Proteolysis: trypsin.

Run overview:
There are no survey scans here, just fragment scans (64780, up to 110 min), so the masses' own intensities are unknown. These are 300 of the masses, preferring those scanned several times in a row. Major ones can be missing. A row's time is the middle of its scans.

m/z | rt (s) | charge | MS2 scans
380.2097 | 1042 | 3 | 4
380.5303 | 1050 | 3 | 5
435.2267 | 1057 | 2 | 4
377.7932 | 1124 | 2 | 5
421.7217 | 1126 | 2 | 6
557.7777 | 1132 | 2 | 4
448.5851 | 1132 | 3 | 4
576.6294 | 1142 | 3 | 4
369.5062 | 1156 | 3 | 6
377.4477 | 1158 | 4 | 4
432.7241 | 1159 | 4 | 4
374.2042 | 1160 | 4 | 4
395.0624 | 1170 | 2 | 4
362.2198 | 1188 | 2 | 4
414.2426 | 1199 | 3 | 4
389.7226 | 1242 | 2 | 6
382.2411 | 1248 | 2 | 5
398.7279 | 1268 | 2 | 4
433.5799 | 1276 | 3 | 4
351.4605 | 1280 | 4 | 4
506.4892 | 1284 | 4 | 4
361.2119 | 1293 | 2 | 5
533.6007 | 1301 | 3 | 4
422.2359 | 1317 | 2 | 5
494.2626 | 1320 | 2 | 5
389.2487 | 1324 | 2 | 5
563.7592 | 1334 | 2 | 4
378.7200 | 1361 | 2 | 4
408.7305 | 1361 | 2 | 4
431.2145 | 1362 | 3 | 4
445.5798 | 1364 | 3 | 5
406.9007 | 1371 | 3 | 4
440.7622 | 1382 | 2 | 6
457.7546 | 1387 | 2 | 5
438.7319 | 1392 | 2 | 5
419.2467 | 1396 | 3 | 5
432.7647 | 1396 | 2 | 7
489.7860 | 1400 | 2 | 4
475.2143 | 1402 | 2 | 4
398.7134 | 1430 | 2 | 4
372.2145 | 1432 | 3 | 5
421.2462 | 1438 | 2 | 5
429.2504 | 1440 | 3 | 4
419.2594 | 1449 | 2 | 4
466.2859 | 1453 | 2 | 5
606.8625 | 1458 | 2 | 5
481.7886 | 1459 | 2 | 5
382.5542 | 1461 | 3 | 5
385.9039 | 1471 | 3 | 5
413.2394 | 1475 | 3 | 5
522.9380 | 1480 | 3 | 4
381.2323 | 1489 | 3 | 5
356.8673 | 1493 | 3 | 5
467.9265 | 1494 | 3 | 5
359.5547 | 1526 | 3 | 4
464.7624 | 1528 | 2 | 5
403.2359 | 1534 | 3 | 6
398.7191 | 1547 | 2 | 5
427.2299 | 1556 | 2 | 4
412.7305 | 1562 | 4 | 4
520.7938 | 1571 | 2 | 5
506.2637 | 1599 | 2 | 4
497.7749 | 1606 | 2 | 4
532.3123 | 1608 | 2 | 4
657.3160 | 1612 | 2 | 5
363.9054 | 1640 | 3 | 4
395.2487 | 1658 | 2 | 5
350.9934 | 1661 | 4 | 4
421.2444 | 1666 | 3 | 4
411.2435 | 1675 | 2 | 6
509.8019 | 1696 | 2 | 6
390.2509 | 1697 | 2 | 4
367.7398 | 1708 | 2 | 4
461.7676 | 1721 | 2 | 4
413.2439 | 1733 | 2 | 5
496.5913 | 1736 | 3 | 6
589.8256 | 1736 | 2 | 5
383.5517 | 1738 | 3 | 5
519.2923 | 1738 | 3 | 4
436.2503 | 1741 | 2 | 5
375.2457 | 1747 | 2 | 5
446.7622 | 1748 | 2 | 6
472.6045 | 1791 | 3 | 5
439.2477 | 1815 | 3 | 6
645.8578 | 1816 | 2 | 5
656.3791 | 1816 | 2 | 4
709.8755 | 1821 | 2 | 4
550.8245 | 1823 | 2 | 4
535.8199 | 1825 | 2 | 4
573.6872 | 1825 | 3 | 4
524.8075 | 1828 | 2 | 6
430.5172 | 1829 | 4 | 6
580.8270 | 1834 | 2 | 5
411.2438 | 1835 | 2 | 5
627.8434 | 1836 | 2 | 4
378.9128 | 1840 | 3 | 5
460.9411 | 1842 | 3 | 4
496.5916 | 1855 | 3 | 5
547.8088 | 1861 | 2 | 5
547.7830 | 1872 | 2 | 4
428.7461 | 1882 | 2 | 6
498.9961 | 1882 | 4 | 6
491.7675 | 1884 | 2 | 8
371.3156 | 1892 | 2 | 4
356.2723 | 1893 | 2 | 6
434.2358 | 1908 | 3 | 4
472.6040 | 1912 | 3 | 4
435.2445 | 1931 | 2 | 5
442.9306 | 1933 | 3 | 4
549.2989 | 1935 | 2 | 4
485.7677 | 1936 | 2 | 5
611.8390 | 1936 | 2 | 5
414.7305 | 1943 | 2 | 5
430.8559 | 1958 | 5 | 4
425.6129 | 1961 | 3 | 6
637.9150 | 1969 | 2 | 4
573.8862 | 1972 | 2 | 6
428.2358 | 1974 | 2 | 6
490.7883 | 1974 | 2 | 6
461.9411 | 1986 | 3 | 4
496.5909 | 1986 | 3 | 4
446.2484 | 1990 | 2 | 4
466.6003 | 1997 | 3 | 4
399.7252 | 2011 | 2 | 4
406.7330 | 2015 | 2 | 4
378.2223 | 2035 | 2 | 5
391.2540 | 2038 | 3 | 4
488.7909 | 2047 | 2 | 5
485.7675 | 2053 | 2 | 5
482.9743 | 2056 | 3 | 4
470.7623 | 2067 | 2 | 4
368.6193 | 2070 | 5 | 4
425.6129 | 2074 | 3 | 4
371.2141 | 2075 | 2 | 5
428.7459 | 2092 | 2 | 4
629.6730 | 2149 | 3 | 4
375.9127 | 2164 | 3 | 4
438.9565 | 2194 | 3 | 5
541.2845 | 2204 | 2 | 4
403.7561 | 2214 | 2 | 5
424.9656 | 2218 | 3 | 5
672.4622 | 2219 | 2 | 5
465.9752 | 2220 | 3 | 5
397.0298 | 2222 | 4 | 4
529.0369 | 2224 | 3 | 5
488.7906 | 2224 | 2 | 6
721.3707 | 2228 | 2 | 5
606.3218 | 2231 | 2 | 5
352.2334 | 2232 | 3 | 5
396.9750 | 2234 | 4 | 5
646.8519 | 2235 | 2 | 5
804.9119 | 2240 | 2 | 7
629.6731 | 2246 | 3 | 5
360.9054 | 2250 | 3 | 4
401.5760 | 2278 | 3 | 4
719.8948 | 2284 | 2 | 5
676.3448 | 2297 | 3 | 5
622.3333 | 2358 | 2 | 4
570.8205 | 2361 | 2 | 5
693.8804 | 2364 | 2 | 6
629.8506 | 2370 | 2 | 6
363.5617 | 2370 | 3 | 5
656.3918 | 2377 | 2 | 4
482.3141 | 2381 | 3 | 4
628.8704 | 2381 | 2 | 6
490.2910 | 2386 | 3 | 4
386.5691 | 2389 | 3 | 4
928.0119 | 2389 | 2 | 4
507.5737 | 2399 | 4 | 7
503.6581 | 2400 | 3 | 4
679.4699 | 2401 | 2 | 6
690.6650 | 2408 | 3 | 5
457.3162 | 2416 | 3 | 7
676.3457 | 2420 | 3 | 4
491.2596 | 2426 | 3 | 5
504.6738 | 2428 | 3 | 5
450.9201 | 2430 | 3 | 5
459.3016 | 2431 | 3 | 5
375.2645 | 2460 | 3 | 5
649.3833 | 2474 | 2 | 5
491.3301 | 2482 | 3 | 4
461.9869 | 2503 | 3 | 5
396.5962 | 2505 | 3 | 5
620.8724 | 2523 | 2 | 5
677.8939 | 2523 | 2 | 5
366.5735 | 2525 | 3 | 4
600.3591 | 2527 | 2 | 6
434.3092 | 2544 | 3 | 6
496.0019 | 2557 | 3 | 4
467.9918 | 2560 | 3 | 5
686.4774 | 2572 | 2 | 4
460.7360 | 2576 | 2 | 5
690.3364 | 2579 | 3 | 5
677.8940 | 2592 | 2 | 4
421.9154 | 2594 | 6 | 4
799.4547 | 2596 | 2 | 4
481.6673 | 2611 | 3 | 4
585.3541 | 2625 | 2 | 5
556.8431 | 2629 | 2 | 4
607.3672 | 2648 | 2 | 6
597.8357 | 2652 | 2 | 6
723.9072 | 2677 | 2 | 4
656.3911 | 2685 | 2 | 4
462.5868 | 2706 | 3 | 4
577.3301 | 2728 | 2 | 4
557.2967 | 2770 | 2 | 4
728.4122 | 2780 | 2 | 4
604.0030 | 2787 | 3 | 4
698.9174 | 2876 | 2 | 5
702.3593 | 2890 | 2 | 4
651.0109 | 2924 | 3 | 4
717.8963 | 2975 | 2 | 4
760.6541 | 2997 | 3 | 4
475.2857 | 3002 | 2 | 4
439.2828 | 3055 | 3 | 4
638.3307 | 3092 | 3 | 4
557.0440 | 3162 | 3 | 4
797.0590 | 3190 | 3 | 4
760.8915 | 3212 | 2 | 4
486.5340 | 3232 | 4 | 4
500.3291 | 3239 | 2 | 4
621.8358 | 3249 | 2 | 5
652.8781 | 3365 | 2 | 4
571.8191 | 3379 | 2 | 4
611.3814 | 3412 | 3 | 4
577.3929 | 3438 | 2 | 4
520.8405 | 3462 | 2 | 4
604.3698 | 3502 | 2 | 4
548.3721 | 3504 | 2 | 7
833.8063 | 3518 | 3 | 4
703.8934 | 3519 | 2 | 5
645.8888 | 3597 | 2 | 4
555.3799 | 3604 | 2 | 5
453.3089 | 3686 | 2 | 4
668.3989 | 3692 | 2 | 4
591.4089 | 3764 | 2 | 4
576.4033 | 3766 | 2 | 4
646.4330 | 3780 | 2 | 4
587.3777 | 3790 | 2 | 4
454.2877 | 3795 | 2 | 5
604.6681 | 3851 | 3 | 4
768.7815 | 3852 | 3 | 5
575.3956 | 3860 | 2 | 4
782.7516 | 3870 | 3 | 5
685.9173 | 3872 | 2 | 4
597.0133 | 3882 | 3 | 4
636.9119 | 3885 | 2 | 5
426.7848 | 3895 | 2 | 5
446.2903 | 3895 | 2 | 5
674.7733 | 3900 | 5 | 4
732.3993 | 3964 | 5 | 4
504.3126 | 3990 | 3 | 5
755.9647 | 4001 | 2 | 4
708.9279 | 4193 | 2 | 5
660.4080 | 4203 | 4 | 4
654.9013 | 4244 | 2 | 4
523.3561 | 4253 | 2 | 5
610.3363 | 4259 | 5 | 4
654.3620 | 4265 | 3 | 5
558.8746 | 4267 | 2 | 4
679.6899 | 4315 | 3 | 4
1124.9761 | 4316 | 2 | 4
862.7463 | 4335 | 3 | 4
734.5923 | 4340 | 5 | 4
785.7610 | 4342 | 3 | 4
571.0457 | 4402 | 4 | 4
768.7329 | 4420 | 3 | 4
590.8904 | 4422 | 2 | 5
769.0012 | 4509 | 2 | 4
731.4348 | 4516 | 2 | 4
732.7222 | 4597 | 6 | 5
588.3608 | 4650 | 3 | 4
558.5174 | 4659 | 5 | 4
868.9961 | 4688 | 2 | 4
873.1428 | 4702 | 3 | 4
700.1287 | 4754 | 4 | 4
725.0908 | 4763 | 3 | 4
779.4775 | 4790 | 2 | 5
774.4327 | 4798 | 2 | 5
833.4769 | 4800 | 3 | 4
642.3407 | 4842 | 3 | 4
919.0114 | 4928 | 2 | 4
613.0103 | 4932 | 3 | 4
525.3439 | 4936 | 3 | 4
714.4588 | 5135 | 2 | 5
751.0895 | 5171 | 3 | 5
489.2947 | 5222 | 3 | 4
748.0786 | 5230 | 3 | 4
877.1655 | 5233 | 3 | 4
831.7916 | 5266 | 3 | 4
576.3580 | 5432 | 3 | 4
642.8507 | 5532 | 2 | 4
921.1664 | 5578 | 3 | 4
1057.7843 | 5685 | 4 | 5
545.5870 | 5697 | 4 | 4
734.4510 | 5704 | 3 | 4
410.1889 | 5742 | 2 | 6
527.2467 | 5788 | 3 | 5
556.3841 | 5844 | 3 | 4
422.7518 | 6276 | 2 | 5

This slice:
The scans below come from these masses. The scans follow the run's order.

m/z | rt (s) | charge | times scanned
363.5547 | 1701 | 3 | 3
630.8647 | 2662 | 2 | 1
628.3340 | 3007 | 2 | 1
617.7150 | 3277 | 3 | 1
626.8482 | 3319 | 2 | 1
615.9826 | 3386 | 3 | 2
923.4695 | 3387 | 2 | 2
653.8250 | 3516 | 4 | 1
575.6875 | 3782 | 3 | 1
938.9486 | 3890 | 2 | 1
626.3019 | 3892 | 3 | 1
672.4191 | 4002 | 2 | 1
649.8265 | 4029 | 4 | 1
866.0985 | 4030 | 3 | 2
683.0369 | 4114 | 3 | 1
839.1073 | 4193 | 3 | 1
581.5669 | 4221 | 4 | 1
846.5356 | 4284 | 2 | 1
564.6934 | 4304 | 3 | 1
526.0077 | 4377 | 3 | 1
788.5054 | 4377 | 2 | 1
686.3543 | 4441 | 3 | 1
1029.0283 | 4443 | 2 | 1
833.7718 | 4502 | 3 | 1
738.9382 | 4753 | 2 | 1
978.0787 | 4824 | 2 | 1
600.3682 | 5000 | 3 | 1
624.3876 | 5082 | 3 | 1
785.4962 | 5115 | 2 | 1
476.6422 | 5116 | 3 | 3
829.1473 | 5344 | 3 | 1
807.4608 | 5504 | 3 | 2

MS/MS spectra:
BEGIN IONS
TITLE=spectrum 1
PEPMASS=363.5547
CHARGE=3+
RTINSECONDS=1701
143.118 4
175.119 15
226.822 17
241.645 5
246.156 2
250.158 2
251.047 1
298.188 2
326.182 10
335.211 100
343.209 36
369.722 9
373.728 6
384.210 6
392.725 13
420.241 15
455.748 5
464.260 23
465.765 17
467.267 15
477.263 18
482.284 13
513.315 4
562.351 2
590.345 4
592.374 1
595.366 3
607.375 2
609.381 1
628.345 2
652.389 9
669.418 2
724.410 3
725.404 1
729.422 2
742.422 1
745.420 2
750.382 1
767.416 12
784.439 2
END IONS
Best match: (tmtpro)-N(deam)GLRPAR
Confidence: 99%
What each peak is: 175.119 y1, 241.645 y4-NH3 2+, 246.156 y2, 250.158 y4 2+, 298.188 y5-NH3 2+, 326.182 y3-NH3, 335.211 y6 2+, 343.209 y3, 373.728 b4 2+, 420.241 b1, 477.263 b2, 482.284 y4-NH3, 562.351 a3, 590.345 b3, 595.366 y5-NH3, 652.389 y6-NH3, 669.418 y6, 729.422 b4-NH3

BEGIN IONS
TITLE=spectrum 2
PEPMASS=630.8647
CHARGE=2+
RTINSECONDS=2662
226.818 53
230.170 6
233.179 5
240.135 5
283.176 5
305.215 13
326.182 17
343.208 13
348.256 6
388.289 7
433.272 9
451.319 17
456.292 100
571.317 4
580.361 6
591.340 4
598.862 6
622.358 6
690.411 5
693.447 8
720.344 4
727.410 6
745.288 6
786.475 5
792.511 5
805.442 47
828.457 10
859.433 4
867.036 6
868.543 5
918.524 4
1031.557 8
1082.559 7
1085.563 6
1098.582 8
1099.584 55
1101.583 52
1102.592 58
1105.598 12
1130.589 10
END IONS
Best match: (tmtpro)-QTGVDIPAR
Confidence: 99%
What each peak is: 305.215 whole tag, 326.182 y3-NH3, 343.208 y3, 433.272 b1, 456.292 y4, 571.317 y5, 591.340 b3, 622.358 precursor-NH3 2+, 690.411 b4, 727.410 y7, 805.442 b5, 828.457 y8, 918.524 b6

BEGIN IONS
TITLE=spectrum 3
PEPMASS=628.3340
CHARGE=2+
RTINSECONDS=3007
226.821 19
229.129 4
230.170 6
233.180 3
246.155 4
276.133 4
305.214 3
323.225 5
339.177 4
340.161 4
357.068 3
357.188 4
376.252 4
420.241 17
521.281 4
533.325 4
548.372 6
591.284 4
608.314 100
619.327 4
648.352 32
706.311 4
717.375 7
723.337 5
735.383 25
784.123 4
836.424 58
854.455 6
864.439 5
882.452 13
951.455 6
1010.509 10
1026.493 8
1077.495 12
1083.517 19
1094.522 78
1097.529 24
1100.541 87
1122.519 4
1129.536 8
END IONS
Best match: (tmtpro)-DIDSFQAR
Confidence: 98%
What each peak is: 229.129 y2-NH3, 246.155 y2, 276.133 FQ internal, 305.214 whole tag, 357.188 y3-NH3, 420.241 b1, 521.281 y4, 533.325 b2, 591.284 y5-NH3, 608.314 y5, 619.327 precursor-H2O 2+, 648.352 b3, 706.311 y6-NH3, 717.375 b4-H2O, 723.337 y6, 735.383 b4, 836.424 y7, 854.455 a5, 864.439 b5-H2O, 882.452 b5, 1010.509 b6

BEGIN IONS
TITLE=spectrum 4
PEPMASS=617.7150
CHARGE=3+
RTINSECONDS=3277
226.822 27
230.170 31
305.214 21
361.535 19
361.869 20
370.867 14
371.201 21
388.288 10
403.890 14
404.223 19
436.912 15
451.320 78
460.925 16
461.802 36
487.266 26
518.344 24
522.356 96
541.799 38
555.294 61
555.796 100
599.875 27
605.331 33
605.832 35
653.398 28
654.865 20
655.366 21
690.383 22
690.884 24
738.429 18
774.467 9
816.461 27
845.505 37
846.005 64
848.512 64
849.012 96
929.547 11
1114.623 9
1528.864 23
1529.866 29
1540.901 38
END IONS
Best match: (tmtpro)-K(tmtpro)GQIYMAK(tmtpro)
Confidence: 99%
What each peak is: 305.214 whole tag, 451.320 y1, 461.802 b3 2+, 518.344 b4 2+, 522.356 y2, 599.875 b5 2+, 653.398 y3, 816.461 y4, 929.547 y5, 1114.623 y7

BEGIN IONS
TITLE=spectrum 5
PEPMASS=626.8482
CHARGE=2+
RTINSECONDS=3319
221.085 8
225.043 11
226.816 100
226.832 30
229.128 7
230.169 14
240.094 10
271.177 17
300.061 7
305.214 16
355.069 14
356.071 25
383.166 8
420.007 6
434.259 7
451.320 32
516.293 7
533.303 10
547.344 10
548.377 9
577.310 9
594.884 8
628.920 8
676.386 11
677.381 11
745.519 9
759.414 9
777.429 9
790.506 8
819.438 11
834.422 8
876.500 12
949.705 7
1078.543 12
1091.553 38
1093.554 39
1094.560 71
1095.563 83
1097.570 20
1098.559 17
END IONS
Best match: (tmtpro)-EIETVMAR
Confidence: 90%
What each peak is: 229.128 y2-NH3, 305.214 whole tag, 434.259 b1, 547.344 b2, 577.310 y5, 676.386 b3, 759.414 b4-H2O, 777.429 b4, 819.438 y7, 876.500 b5

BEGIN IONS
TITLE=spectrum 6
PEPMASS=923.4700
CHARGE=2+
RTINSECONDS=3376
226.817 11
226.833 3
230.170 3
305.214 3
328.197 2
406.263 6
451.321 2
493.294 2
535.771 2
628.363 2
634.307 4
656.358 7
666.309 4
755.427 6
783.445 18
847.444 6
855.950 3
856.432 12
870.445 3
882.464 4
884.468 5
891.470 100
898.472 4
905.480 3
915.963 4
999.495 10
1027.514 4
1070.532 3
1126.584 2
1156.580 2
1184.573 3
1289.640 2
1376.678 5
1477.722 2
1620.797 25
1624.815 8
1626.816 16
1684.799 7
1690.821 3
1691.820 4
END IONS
Best match: (tmtpro)-TSYVEDANM(ox)LQVR
Confidence: 99%
What each peak is: 305.214 whole tag, 406.263 b1, 493.294 b2, 628.363 a3, 656.358 b3, 755.427 b4, 783.445 y7-CH4SO, 847.444 y7, 884.468 b5, 891.470 precursor-CH4SO 2+, 898.472 y8-CH4SO, 999.495 b6, 1027.514 y9-CH4SO, 1070.532 b7, 1126.584 y10-CH4SO, 1156.580 a8, 1184.573 b8, 1289.640 y11-CH4SO, 1376.678 y12-CH4SO

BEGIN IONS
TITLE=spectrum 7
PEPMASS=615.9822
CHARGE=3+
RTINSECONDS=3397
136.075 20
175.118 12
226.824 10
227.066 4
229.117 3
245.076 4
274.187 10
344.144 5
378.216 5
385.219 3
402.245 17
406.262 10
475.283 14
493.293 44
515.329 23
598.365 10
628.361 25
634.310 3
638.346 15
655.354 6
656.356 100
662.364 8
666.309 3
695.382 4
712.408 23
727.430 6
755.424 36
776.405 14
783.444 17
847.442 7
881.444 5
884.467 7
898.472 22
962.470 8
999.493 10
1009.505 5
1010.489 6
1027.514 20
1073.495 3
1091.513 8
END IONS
Same neutral mass as scan 6, in a different charge state and at about the same time. Shared peaks include scan 6's b1, b2, b3, b4, b5, b6 and y7.
Best match: (tmtpro)-TSYVEDANM(ox)LQVR
Confidence: 99%
What each peak is: 136.075 imm. Y, 175.118 y1, 227.066 ED-H2O internal, 229.117 VE internal, 245.076 ED internal, 274.187 y2, 344.144 VED internal, 385.219 y3-NH3, 402.245 y3, 406.262 b1, 475.283 b2-H2O, 493.293 b2, 515.329 y4, 598.365 y5-CH4SO, 628.361 a3, 638.346 b3-H2O, 656.356 b3, 662.364 y5, 712.408 y6-CH4SO, 727.430 a4, 755.424 b4, 776.405 y6, 783.444 y7-CH4SO, 847.442 y7, 884.467 b5, 898.472 y8-CH4SO, 962.470 y8, 999.493 b6, 1027.514 y9-CH4SO, 1073.495 y9-H2O, 1091.513 y9

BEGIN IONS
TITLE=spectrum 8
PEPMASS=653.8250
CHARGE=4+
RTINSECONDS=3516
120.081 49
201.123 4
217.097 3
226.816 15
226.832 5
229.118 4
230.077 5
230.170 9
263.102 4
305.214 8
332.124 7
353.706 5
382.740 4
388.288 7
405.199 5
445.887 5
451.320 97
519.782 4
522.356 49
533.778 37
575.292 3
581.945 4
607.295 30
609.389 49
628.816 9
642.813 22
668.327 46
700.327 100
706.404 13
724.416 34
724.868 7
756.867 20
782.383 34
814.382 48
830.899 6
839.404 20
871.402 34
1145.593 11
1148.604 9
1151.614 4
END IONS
Best match: (tmtpro)-YRPETDM(ox)ADLDNFDSAK(tmtpro)
Confidence: 99%
What each peak is: 120.081 imm. F, 201.123 DL-CO internal, 229.118 DL internal, 230.077 DN internal, 263.102 FD internal, 305.214 whole tag, 353.706 y4-H2O 2+, 451.320 y1, 522.356 y2, 533.778 b6 2+, 607.295 b7 2+, 609.389 y3, 642.813 b8 2+, 700.327 b9 2+, 706.404 y4-H2O, 724.416 y4, 756.867 b10 2+, 814.382 b11 2+, 871.402 b12 2+

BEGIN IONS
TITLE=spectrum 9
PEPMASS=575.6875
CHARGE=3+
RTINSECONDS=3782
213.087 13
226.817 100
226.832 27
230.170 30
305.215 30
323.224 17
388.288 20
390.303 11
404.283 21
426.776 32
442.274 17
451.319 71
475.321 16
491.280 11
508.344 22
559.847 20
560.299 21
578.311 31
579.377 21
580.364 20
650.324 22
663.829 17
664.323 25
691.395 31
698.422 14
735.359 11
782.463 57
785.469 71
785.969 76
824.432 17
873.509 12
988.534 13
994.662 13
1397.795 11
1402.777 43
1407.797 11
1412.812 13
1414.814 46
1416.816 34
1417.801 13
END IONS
Best match: (tmtpro)-K(tmtpro)DFFAGK(tmtpro)
Confidence: 85%
What each peak is: 305.215 whole tag, 426.776 b2 2+, 451.319 y1, 508.344 y2, 579.377 y3, 873.509 y5, 988.534 y6

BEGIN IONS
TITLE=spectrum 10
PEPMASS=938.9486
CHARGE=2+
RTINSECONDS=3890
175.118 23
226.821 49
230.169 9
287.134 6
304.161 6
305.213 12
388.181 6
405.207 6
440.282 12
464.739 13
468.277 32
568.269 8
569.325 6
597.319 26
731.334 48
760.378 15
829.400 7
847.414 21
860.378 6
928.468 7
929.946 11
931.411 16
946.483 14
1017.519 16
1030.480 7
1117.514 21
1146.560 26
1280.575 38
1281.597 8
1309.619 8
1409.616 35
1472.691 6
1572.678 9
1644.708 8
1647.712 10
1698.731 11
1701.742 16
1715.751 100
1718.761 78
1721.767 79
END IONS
Best match: (tmtpro)-YEYSVAEYYTER
Confidence: 99%
What each peak is: 175.118 y1, 287.134 y2-NH3, 304.161 y2, 305.213 whole tag, 388.181 y3-NH3, 405.207 y3, 440.282 a1, 468.277 b1, 568.269 y4, 569.325 a2, 597.319 b2, 731.334 y5, 760.378 b3, 829.400 b4-H2O, 847.414 b4, 860.378 y6, 928.468 b5-H2O, 929.946 precursor-H2O 2+, 931.411 y7, 946.483 b5, 1017.519 b6, 1030.480 y8, 1117.514 y9, 1146.560 b7, 1280.575 y10, 1309.619 b8, 1409.616 y11, 1472.691 b9

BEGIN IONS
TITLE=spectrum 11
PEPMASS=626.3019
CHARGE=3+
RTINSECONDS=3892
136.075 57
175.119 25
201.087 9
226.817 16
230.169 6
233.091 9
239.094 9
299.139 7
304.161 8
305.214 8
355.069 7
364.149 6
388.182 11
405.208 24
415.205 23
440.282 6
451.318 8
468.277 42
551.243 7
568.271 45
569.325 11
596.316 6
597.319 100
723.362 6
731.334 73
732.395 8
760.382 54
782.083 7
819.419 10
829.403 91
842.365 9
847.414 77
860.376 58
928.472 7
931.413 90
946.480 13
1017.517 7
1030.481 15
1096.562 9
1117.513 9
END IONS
The same neutral mass as scan 10, in a different charge state and at about the same time. Shared peaks include scan 10's y2, y3, y4, y5, y6, y7, y8 and y9.
Best match: (tmtpro)-YEYSVAEYYTER
Confidence: 99%
What each peak is: 136.075 imm. Y, 175.119 y1, 201.087 AE internal, 304.161 y2, 305.214 whole tag, 364.149 AEY internal, 388.182 y3-NH3, 405.208 y3, 440.282 a1, 468.277 b1, 551.243 y4-NH3, 568.271 y4, 569.325 a2, 597.319 b2, 731.334 y5, 760.382 b3, 819.419 a4, 829.403 b4-H2O, 842.365 y6-H2O, 847.414 b4, 860.376 y6, 928.472 b5-H2O, 931.413 y7, 946.480 b5, 1017.517 b6, 1030.481 y8, 1117.513 y9

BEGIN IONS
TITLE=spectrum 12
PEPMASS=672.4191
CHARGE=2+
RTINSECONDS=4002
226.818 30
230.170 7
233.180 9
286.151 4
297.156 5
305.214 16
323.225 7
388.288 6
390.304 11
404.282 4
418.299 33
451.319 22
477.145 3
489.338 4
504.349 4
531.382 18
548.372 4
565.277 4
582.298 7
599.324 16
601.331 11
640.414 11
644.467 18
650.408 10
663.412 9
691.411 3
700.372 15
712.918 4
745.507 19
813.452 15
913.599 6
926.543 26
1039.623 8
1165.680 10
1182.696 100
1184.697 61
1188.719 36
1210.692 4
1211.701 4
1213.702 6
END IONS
Best match: (tmtpro)-LLLTPAQAGR
Confidence: 99%
What each peak is: 286.151 y3-NH3, 297.156 PAQ internal, 305.214 whole tag, 390.304 a1, 418.299 b1, 531.382 b2, 582.298 y6-NH3, 599.324 y6, 644.467 b3, 663.412 precursor-H2O 2+, 700.372 y7, 745.507 b4, 813.452 y8, 913.599 b6, 926.543 y9

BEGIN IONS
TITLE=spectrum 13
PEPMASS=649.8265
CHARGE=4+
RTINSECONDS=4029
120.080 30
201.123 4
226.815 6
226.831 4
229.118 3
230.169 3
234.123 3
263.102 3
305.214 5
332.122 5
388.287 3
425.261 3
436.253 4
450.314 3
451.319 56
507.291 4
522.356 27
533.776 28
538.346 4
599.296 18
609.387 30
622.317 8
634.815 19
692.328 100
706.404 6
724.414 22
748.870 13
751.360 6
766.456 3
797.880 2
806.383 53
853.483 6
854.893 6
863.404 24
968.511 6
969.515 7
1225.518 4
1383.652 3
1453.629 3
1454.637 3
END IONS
Compared with scan 8, this peptide measures about 15.99 Da lighter. Recurring here: that scan's b6 2+, y1, y2, y3 and y4. Shifted by that mass, divided by the ion's charge: that scan's b7 2+ to 599.296, b8 2+ to 634.815, b9 2+ to 692.328, b10 2+ to 748.870, b11 2+ to 806.383.
Best match: (tmtpro)-YRPETDMADLDNFDSAK(tmtpro)
Confidence: 99%
What each peak is: 120.080 imm. F, 201.123 DL-CO internal, 229.118 DL internal, 263.102 FD internal, 305.214 whole tag, 451.319 y1, 522.356 y2, 533.776 b6 2+, 599.296 b7 2+, 609.387 y3, 634.815 b8 2+, 692.328 b9 2+, 706.404 y4-H2O, 724.414 y4, 748.870 b10 2+, 806.383 b11 2+, 854.893 b12-NH3 2+, 863.404 b12 2+, 1383.652 b9
Probably mixed in: (tmtpro)-MADENLDSVEIHLR [z=3] - 425.261 y3, 507.291 b2, 538.346 y4, 622.317 b3, 751.360 b4, 766.456 y6, 853.483 y7, 968.511 y8

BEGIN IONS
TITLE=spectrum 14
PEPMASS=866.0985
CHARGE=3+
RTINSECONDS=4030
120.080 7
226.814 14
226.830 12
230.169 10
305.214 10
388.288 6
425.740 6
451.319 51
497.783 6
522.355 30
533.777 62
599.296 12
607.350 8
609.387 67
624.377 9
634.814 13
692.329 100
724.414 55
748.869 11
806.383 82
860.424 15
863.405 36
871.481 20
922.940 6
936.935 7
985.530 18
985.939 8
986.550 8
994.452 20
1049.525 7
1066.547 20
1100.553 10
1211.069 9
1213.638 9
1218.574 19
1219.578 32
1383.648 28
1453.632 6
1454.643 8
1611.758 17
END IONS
The same neutral mass as scan 13, at another charge and at about the same time. The peaks in common include that scan's b9 2+, b10 2+, b11 2+, b12 2+, y1, y2, y3 and y4.
Best match: (tmtpro)-YRPETDMADLDNFDSAK(tmtpro)
Confidence: 99%
What each peak is: 120.080 imm. F, 305.214 whole tag, 425.740 b4 2+, 451.319 y1, 522.355 y2, 533.777 b6 2+, 599.296 b7 2+, 607.350 b2-NH3, 609.387 y3, 624.377 b2, 634.814 b8 2+, 692.329 b9 2+, 724.414 y4, 748.869 b10 2+, 806.383 b11 2+, 860.424 precursor-NH3 3+, 863.405 b12 2+, 871.481 y5, 936.935 b13 2+, 985.530 y6, 985.939 b14-NH3 2+, 994.452 b14 2+, 1049.525 b6-NH3, 1066.547 b6, 1100.553 y7, 1213.638 y8, 1383.648 b9, 1611.758 b11

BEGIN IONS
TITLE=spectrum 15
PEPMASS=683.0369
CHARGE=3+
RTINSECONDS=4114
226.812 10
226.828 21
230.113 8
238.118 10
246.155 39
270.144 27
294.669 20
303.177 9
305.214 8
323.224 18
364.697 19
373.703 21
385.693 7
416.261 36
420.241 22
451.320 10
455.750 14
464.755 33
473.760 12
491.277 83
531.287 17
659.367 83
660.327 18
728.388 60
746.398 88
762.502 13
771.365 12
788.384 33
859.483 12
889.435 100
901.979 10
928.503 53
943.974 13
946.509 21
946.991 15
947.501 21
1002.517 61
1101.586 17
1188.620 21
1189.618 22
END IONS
Best match: (tmtpro)-DAPASISVITQEDLQR
Confidence: 99%
What each peak is: 230.113 TQ internal, 303.177 y2, 305.214 whole tag, 385.693 y6-H2O 2+, 416.261 y3, 420.241 b1, 491.277 b2, 531.287 y4, 659.367 b4, 660.327 y5, 728.388 b5-H2O, 746.398 b5, 771.365 y6-NH3, 788.384 y6, 859.483 b6, 889.435 y7, 928.503 b7-H2O, 946.509 b7, 1002.517 y8, 1101.586 y9, 1188.620 y10, 1189.618 y10 iso1

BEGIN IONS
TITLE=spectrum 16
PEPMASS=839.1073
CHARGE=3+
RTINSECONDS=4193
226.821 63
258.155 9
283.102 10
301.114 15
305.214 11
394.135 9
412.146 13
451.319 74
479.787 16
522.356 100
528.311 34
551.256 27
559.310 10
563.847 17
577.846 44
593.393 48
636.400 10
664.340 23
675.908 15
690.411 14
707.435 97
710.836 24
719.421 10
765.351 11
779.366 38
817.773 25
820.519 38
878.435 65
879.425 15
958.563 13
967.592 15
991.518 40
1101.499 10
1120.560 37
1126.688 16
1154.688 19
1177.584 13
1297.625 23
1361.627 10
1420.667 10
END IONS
Best match: (tmtpro)-RISPEAPVPVLEVEEEDM(ox)R
Confidence: 90%
What each peak is: 258.155 y2-CH4SO, 305.214 whole tag, 479.787 b6 2+, 528.311 b7 2+, 577.846 b8 2+, 675.908 b10 2+, 779.366 y13 2+, 817.773 precursor-CH4SO 3+, 879.425 y15 2+, 958.563 b6, 1126.688 a8, 1154.688 b8, 1297.625 y11-CH4SO, 1361.627 y11

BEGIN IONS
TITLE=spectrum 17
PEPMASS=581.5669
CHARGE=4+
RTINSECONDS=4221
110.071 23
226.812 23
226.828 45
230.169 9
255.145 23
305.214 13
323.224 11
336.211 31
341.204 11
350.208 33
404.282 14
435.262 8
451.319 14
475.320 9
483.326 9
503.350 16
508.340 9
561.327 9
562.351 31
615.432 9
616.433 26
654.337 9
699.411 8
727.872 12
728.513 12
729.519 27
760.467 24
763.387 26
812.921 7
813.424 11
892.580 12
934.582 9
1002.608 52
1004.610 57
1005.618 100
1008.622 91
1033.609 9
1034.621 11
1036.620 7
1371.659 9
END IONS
Best match: unidentified

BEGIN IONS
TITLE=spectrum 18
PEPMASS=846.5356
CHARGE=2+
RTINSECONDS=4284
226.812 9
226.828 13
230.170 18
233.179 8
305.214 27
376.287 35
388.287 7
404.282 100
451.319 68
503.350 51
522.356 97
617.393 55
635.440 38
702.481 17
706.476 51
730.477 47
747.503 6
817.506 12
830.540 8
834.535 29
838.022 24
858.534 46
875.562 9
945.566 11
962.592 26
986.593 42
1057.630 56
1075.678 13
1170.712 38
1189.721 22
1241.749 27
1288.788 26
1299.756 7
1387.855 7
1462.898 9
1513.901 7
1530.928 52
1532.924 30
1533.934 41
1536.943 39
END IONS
Best match: (tmtpro)-VVNLQQAIAK(tmtpro)
Confidence: 99%
What each peak is: 305.214 whole tag, 376.287 a1, 404.282 b1, 451.319 y1, 503.350 b2, 522.356 y2, 617.393 b3, 635.440 y3, 702.481 a4, 706.476 y4, 730.477 b4, 817.506 y5-NH3, 830.540 a5, 834.535 y5, 838.022 precursor-NH3 2+, 858.534 b5, 945.566 y6-NH3, 962.592 y6, 986.593 b6, 1057.630 b7, 1075.678 y7, 1170.712 b8, 1189.721 y8, 1241.749 b9, 1288.788 y9

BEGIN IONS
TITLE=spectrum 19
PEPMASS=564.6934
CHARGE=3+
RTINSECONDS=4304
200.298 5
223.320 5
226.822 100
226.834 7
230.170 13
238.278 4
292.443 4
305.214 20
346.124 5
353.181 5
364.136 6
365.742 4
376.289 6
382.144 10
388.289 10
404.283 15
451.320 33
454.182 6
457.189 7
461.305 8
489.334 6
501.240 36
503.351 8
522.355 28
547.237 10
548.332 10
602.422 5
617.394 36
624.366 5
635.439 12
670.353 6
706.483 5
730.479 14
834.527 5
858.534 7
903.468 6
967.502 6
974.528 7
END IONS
The same neutral mass as scan 18, at another charge and at about the same time. Recurring here: scan 18's b3, b4, b5, y1, y2, y3, y4 and y5.
Best match: (tmtpro)-VVNLQQAIAK(tmtpro)
Confidence: 99%
What each peak is: 305.214 whole tag, 376.289 a1, 404.283 b1, 451.320 y1, 503.351 b2, 522.355 y2, 617.394 b3, 635.439 y3, 706.483 y4, 730.479 b4, 834.527 y5, 858.534 b5

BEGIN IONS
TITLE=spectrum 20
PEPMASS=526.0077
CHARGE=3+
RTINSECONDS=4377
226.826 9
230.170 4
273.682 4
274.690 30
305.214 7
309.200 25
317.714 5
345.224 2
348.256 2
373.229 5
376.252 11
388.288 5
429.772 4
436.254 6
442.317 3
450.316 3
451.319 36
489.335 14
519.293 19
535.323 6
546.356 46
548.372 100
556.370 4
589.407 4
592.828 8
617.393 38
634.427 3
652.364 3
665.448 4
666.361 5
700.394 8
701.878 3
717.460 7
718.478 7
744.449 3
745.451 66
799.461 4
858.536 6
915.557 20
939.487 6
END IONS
Best match: (tmtpro)-ALGAQLGLPK(tmtpro)
Confidence: 99%
What each peak is: 274.690 y2 2+, 305.214 whole tag, 348.256 a1, 376.252 b1, 451.319 y1, 489.335 b2, 546.356 b3, 548.372 y2, 617.393 b4, 717.460 a5, 718.478 y4, 745.451 b5, 858.536 b6, 915.557 b7

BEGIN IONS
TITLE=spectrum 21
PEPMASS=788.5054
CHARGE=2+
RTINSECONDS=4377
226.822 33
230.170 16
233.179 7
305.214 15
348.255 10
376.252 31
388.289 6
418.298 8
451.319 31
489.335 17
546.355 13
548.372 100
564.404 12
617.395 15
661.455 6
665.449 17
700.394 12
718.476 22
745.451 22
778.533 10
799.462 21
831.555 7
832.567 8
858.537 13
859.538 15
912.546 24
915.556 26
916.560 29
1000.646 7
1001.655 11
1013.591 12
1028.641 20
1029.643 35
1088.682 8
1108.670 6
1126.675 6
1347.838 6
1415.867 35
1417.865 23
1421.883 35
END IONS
Same neutral mass as scan 20, in a different charge state and at about the same time. The peaks in common include that scan's b3, b4, b5, b6, b7, y1, y2 and y4.
Best match: (tmtpro)-ALGAQLGLPK(tmtpro)
Confidence: 99%
What each peak is: 305.214 whole tag, 348.255 a1, 376.252 b1, 451.319 y1, 489.335 b2, 546.355 b3, 548.372 y2, 617.395 b4, 661.455 y3, 718.476 y4, 745.451 b5, 831.555 y5, 858.537 b6, 915.556 b7, 916.560 b7 iso1, 1000.646 a8, 1028.641 b8, 1108.670 b9-NH3

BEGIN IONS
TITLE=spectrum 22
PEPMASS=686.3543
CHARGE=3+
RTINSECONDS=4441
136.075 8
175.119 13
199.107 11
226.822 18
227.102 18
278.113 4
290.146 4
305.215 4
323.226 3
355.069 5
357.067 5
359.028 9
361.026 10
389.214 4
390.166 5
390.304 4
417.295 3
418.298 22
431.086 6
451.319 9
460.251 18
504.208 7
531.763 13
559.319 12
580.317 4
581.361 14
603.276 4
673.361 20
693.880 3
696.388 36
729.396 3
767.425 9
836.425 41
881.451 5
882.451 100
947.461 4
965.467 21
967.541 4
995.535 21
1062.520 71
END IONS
Best match: (tmtpro)-LYDADLPEYNVAVDR
Confidence: 99%
What each peak is: 136.075 imm. Y, 175.119 y1, 199.107 PE-CO internal, 227.102 PE internal, 278.113 YN internal, 290.146 y2, 305.215 whole tag, 389.214 y3, 390.166 PEY internal, 390.304 a1, 418.298 b1, 460.251 y4, 504.208 PEYN internal, 531.763 y9 2+, 559.319 y5, 581.361 b2, 603.276 PEYNV internal, 673.361 y6, 696.388 b3, 767.425 b4, 836.425 y7, 882.451 b5, 947.461 y8-H2O, 965.467 y8, 967.541 a6, 995.535 b6, 1062.520 y9

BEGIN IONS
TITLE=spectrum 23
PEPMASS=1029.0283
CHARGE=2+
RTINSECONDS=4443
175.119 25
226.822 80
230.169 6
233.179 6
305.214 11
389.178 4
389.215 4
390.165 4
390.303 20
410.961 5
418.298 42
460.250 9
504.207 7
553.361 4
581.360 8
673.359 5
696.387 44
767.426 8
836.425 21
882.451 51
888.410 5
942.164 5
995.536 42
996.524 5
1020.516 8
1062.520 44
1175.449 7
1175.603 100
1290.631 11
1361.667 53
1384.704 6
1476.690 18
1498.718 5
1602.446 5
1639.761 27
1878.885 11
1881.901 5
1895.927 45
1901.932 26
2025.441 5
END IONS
The same neutral mass as scan 22, in a different charge state and at about the same time. Shared peaks include that scan's b5, b6, y1, y3, y4, y6, y7 and y9.
Best match: (tmtpro)-LYDADLPEYNVAVDR
Confidence: 99%
What each peak is: 175.119 y1, 305.214 whole tag, 389.215 y3, 390.165 PEY internal, 390.303 a1, 418.298 b1, 460.250 y4, 504.207 PEYN internal, 553.361 a2, 581.360 b2, 673.359 y6, 696.387 b3, 767.426 b4, 836.425 y7, 882.451 b5, 995.536 b6, 1020.516 precursor-NH3 2+, 1062.520 y9, 1175.603 y10, 1290.631 y11, 1361.667 y12, 1384.704 b9, 1476.690 y13, 1639.761 y14

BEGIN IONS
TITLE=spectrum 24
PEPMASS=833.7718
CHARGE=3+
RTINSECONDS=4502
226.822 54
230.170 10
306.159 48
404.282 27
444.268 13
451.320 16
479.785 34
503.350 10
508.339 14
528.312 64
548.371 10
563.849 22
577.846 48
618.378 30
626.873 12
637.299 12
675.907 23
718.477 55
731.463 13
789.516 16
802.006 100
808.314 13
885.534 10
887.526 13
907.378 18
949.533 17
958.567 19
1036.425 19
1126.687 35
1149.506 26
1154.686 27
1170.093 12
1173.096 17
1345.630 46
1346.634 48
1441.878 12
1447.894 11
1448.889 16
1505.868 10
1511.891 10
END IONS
Relative to scan 16, this peptide measures about 16.01 Da lighter. Shared peaks include that scan's b6, b6 2+, b7 2+, b8, b8 2+ and b10 2+. Moved by the same mass: scan 16's y11 to 1345.630.
Best match: (tmtpro)-RISPEAPVPVLEVEEEDMR
Confidence: 99%
What each peak is: 306.159 y2, 444.268 b5 2+, 479.785 b6 2+, 528.312 b7 2+, 577.846 b8 2+, 675.907 b10 2+, 808.314 y6, 887.526 b5, 907.378 y7, 958.567 b6, 1036.425 y8, 1126.687 a8, 1149.506 y9, 1154.686 b8, 1345.630 y11, 1346.634 y11 iso1
Probably mixed in: (tmtpro)-VVDLM(ox)APLGK(tmtpro) [z=2] - 451.320 y1, 503.350 b2, 508.339 y2, 618.378 b3, 718.477 y4, 731.463 b4, 789.516 y5, 949.533 b6

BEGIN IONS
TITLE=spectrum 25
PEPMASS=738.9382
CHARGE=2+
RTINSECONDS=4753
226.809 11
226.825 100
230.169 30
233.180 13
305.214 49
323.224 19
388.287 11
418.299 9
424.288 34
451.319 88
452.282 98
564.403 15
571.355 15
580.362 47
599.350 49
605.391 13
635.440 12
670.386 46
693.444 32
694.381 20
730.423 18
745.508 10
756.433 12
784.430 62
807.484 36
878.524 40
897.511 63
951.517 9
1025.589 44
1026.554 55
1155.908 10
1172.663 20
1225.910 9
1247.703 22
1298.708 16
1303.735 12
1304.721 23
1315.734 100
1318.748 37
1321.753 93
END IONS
Best match: (tmtpro)-FFANLEK(tmtpro)
Confidence: 99%
What each peak is: 305.214 whole tag, 424.288 a1, 451.319 y1, 452.282 b1, 571.355 a2, 580.362 y2, 599.350 b2, 670.386 b3, 693.444 y3, 730.423 precursor-NH3 2+, 756.433 a4, 784.430 b4, 807.484 y4, 878.524 y5, 897.511 b5, 1025.589 y6, 1026.554 b6

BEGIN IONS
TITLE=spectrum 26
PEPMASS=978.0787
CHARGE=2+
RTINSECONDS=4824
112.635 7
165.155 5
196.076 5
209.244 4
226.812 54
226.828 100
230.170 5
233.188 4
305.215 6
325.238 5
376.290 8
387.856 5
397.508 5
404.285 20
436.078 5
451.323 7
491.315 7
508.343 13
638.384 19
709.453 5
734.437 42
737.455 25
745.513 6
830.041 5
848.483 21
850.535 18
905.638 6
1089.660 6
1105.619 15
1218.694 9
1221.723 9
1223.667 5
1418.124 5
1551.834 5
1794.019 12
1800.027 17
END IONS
Best match: (tmtpro)-VSFVIGTVNPEGK(tmtpro)
Confidence: 99%
What each peak is: 305.215 whole tag, 376.290 a1, 404.285 b1, 451.323 y1, 491.315 b2, 508.343 y2, 638.384 b3, 709.453 a4, 734.437 y4, 737.455 b4, 848.483 y5, 850.535 b5, 1089.660 b8-H2O, 1105.619 y8, 1218.694 y9, 1221.723 b9

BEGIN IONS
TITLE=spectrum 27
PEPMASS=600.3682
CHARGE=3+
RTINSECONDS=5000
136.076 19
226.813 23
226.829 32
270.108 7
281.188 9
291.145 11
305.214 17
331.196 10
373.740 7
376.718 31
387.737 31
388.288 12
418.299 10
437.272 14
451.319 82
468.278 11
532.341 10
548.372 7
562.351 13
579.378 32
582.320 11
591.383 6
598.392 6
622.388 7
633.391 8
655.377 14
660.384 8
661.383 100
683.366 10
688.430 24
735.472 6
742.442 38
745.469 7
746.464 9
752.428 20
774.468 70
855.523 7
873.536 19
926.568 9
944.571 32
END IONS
Best match: (tmtpro)-LNEIVAIYQK(tmtpro)
Confidence: 99%
What each peak is: 136.076 imm. Y, 305.214 whole tag, 418.299 b1, 451.319 y1, 532.341 b2, 562.351 y2-NH3, 579.378 y2, 633.391 a3, 661.383 b3, 742.442 y3, 774.468 b4, 855.523 y4, 873.536 b5, 926.568 y5, 944.571 b6

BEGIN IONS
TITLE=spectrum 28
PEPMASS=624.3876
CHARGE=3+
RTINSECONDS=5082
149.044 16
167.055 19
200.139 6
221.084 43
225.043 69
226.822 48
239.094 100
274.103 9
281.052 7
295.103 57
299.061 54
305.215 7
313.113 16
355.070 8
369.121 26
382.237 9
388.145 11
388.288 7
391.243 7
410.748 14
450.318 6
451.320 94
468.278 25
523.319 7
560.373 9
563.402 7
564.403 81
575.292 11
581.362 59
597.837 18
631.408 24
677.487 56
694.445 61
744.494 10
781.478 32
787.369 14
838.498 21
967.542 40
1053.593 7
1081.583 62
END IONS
Best match: (tmtpro)-YILSGENILIK(tmtpro)
Confidence: 99%
What each peak is: 274.103 SGE internal, 305.215 whole tag, 388.145 SGEN internal, 451.320 y1, 468.278 b1, 564.403 y2, 581.362 b2, 677.487 y3, 694.445 b3, 781.478 b4, 838.498 b5, 967.542 b6, 1053.593 a7, 1081.583 b7

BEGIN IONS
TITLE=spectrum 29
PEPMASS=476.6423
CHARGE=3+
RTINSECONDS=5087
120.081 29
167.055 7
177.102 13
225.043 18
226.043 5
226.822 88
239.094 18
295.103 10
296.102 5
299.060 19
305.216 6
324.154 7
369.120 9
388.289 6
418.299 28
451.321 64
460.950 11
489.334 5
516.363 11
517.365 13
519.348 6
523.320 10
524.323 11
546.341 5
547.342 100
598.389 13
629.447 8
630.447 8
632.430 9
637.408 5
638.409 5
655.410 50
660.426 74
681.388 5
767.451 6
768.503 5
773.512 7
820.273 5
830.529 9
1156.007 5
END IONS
Best match: (tmtpro)-IELIGFK(tmtpro)
Confidence: 99%
What each peak is: 120.081 imm. F, 305.216 whole tag, 418.299 b1, 451.321 y1, 519.348 a2, 547.342 b2, 598.389 y2, 632.430 a3, 655.410 y3, 660.426 b3, 773.512 b4, 830.529 b5

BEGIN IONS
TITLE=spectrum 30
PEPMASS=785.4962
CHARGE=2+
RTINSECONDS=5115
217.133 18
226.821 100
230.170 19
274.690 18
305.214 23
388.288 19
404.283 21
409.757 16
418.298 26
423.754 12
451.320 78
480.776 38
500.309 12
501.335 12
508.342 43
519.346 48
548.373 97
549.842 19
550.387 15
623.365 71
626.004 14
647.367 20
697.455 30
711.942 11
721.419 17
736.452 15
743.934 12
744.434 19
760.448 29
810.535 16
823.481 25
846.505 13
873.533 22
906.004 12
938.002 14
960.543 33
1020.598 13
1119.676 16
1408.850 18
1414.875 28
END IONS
Best match: (tmtpro)-VENLLFVK(tmtpro)
Confidence: 99%
What each peak is: 305.214 whole tag, 404.283 b1, 451.320 y1, 550.387 y2, 647.367 b3, 697.455 y3, 760.448 b4, 810.535 y4, 873.533 b5, 1020.598 b6, 1119.676 b7

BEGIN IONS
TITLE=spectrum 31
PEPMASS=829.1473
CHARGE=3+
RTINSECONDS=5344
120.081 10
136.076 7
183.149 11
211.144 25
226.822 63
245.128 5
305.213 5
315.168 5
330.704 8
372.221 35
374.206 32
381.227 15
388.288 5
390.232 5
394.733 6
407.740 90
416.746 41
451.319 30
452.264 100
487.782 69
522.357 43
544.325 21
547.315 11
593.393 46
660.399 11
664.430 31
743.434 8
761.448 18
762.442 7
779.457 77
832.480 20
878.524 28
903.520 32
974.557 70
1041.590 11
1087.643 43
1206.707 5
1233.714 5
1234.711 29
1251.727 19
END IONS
Best match: (tmtpro)-NQLTAAALFPLYVN(deam)AAAK(tmtpro)
Confidence: 99%
What each peak is: 120.081 imm. F, 136.076 imm. Y, 183.149 PL-CO internal, 211.144 PL internal, 245.128 FP internal, 305.213 whole tag, 315.168 TAAA internal, 374.206 PLY internal, 390.232 y5 2+, 451.319 y1, 522.357 y2, 547.315 b2, 593.393 y3, 660.399 b3, 664.430 y4, 743.434 b4-H2O, 761.448 b4, 779.457 y5, 832.480 b5, 878.524 y6, 903.520 b6, 974.557 b7, 1041.590 y7, 1087.643 b8, 1206.707 a9, 1234.711 b9, 1251.727 y9

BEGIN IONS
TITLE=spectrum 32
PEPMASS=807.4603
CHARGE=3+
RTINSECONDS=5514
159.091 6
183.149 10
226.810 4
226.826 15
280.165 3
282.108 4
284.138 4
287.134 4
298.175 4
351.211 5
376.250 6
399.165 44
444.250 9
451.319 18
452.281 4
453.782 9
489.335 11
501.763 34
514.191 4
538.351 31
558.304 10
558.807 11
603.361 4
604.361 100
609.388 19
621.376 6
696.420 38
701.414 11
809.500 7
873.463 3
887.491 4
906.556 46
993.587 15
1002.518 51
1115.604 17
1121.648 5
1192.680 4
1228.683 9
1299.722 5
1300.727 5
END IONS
Best match: (tmtpro)-ALDPWDLLAQSPISASK(tmtpro)
Confidence: 99%
What each peak is: 159.091 imm. W, 280.165 SPI-H2O internal, 284.138 PW internal, 287.134 AQS internal, 298.175 SPI internal, 376.250 b1, 399.165 DPW internal, 451.319 y1, 453.782 y6 2+, 489.335 b2, 514.191 DPWD internal, 538.351 y2, 604.361 b3, 609.388 y3, 696.420 y4, 701.414 b4, 809.500 y5, 887.491 b5, 906.556 y6, 993.587 y7, 1002.518 b6, 1115.604 b7, 1121.648 y8, 1192.680 y9, 1228.683 b8, 1299.722 b9, 1300.727 b9 iso1

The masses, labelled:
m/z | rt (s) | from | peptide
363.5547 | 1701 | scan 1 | (tmtpro)-N(deam)GLRPAR
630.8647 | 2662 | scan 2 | (tmtpro)-QTGVDIPAR
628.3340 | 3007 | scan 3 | (tmtpro)-DIDSFQAR
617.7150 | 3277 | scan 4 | (tmtpro)-K(tmtpro)GQIYMAK(tmtpro)
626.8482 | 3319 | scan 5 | (tmtpro)-EIETVMAR
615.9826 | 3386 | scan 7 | (tmtpro)-TSYVEDANM(ox)LQVR
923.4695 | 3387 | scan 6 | (tmtpro)-TSYVEDANM(ox)LQVR
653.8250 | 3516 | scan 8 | (tmtpro)-YRPETDM(ox)ADLDNFDSAK(tmtpro)
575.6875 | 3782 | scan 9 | (tmtpro)-K(tmtpro)DFFAGK(tmtpro)
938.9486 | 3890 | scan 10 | (tmtpro)-YEYSVAEYYTER
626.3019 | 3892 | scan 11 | (tmtpro)-YEYSVAEYYTER
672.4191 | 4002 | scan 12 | (tmtpro)-LLLTPAQAGR
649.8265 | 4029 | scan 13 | (tmtpro)-YRPETDMADLDNFDSAK(tmtpro)
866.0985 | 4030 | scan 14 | (tmtpro)-YRPETDMADLDNFDSAK(tmtpro)
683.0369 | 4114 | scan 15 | (tmtpro)-DAPASISVITQEDLQR
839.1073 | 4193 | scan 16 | (tmtpro)-RISPEAPVPVLEVEEEDM(ox)R
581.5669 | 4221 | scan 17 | unknown
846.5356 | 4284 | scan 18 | (tmtpro)-VVNLQQAIAK(tmtpro)
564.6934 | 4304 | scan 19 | (tmtpro)-VVNLQQAIAK(tmtpro)
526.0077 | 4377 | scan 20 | (tmtpro)-ALGAQLGLPK(tmtpro)
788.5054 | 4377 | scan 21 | (tmtpro)-ALGAQLGLPK(tmtpro)
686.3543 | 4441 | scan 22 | (tmtpro)-LYDADLPEYNVAVDR
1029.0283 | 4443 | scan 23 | (tmtpro)-LYDADLPEYNVAVDR
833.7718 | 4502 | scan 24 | (tmtpro)-RISPEAPVPVLEVEEEDMR
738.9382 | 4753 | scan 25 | (tmtpro)-FFANLEK(tmtpro)
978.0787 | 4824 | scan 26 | (tmtpro)-VSFVIGTVNPEGK(tmtpro)
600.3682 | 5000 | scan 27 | (tmtpro)-LNEIVAIYQK(tmtpro)
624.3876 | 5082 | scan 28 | (tmtpro)-YILSGENILIK(tmtpro)
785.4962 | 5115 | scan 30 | (tmtpro)-VENLLFVK(tmtpro)
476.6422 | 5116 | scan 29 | (tmtpro)-IELIGFK(tmtpro)
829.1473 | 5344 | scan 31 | (tmtpro)-NQLTAAALFPLYVN(deam)AAAK(tmtpro)
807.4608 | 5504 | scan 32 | (tmtpro)-ALDPWDLLAQSPISASK(tmtpro)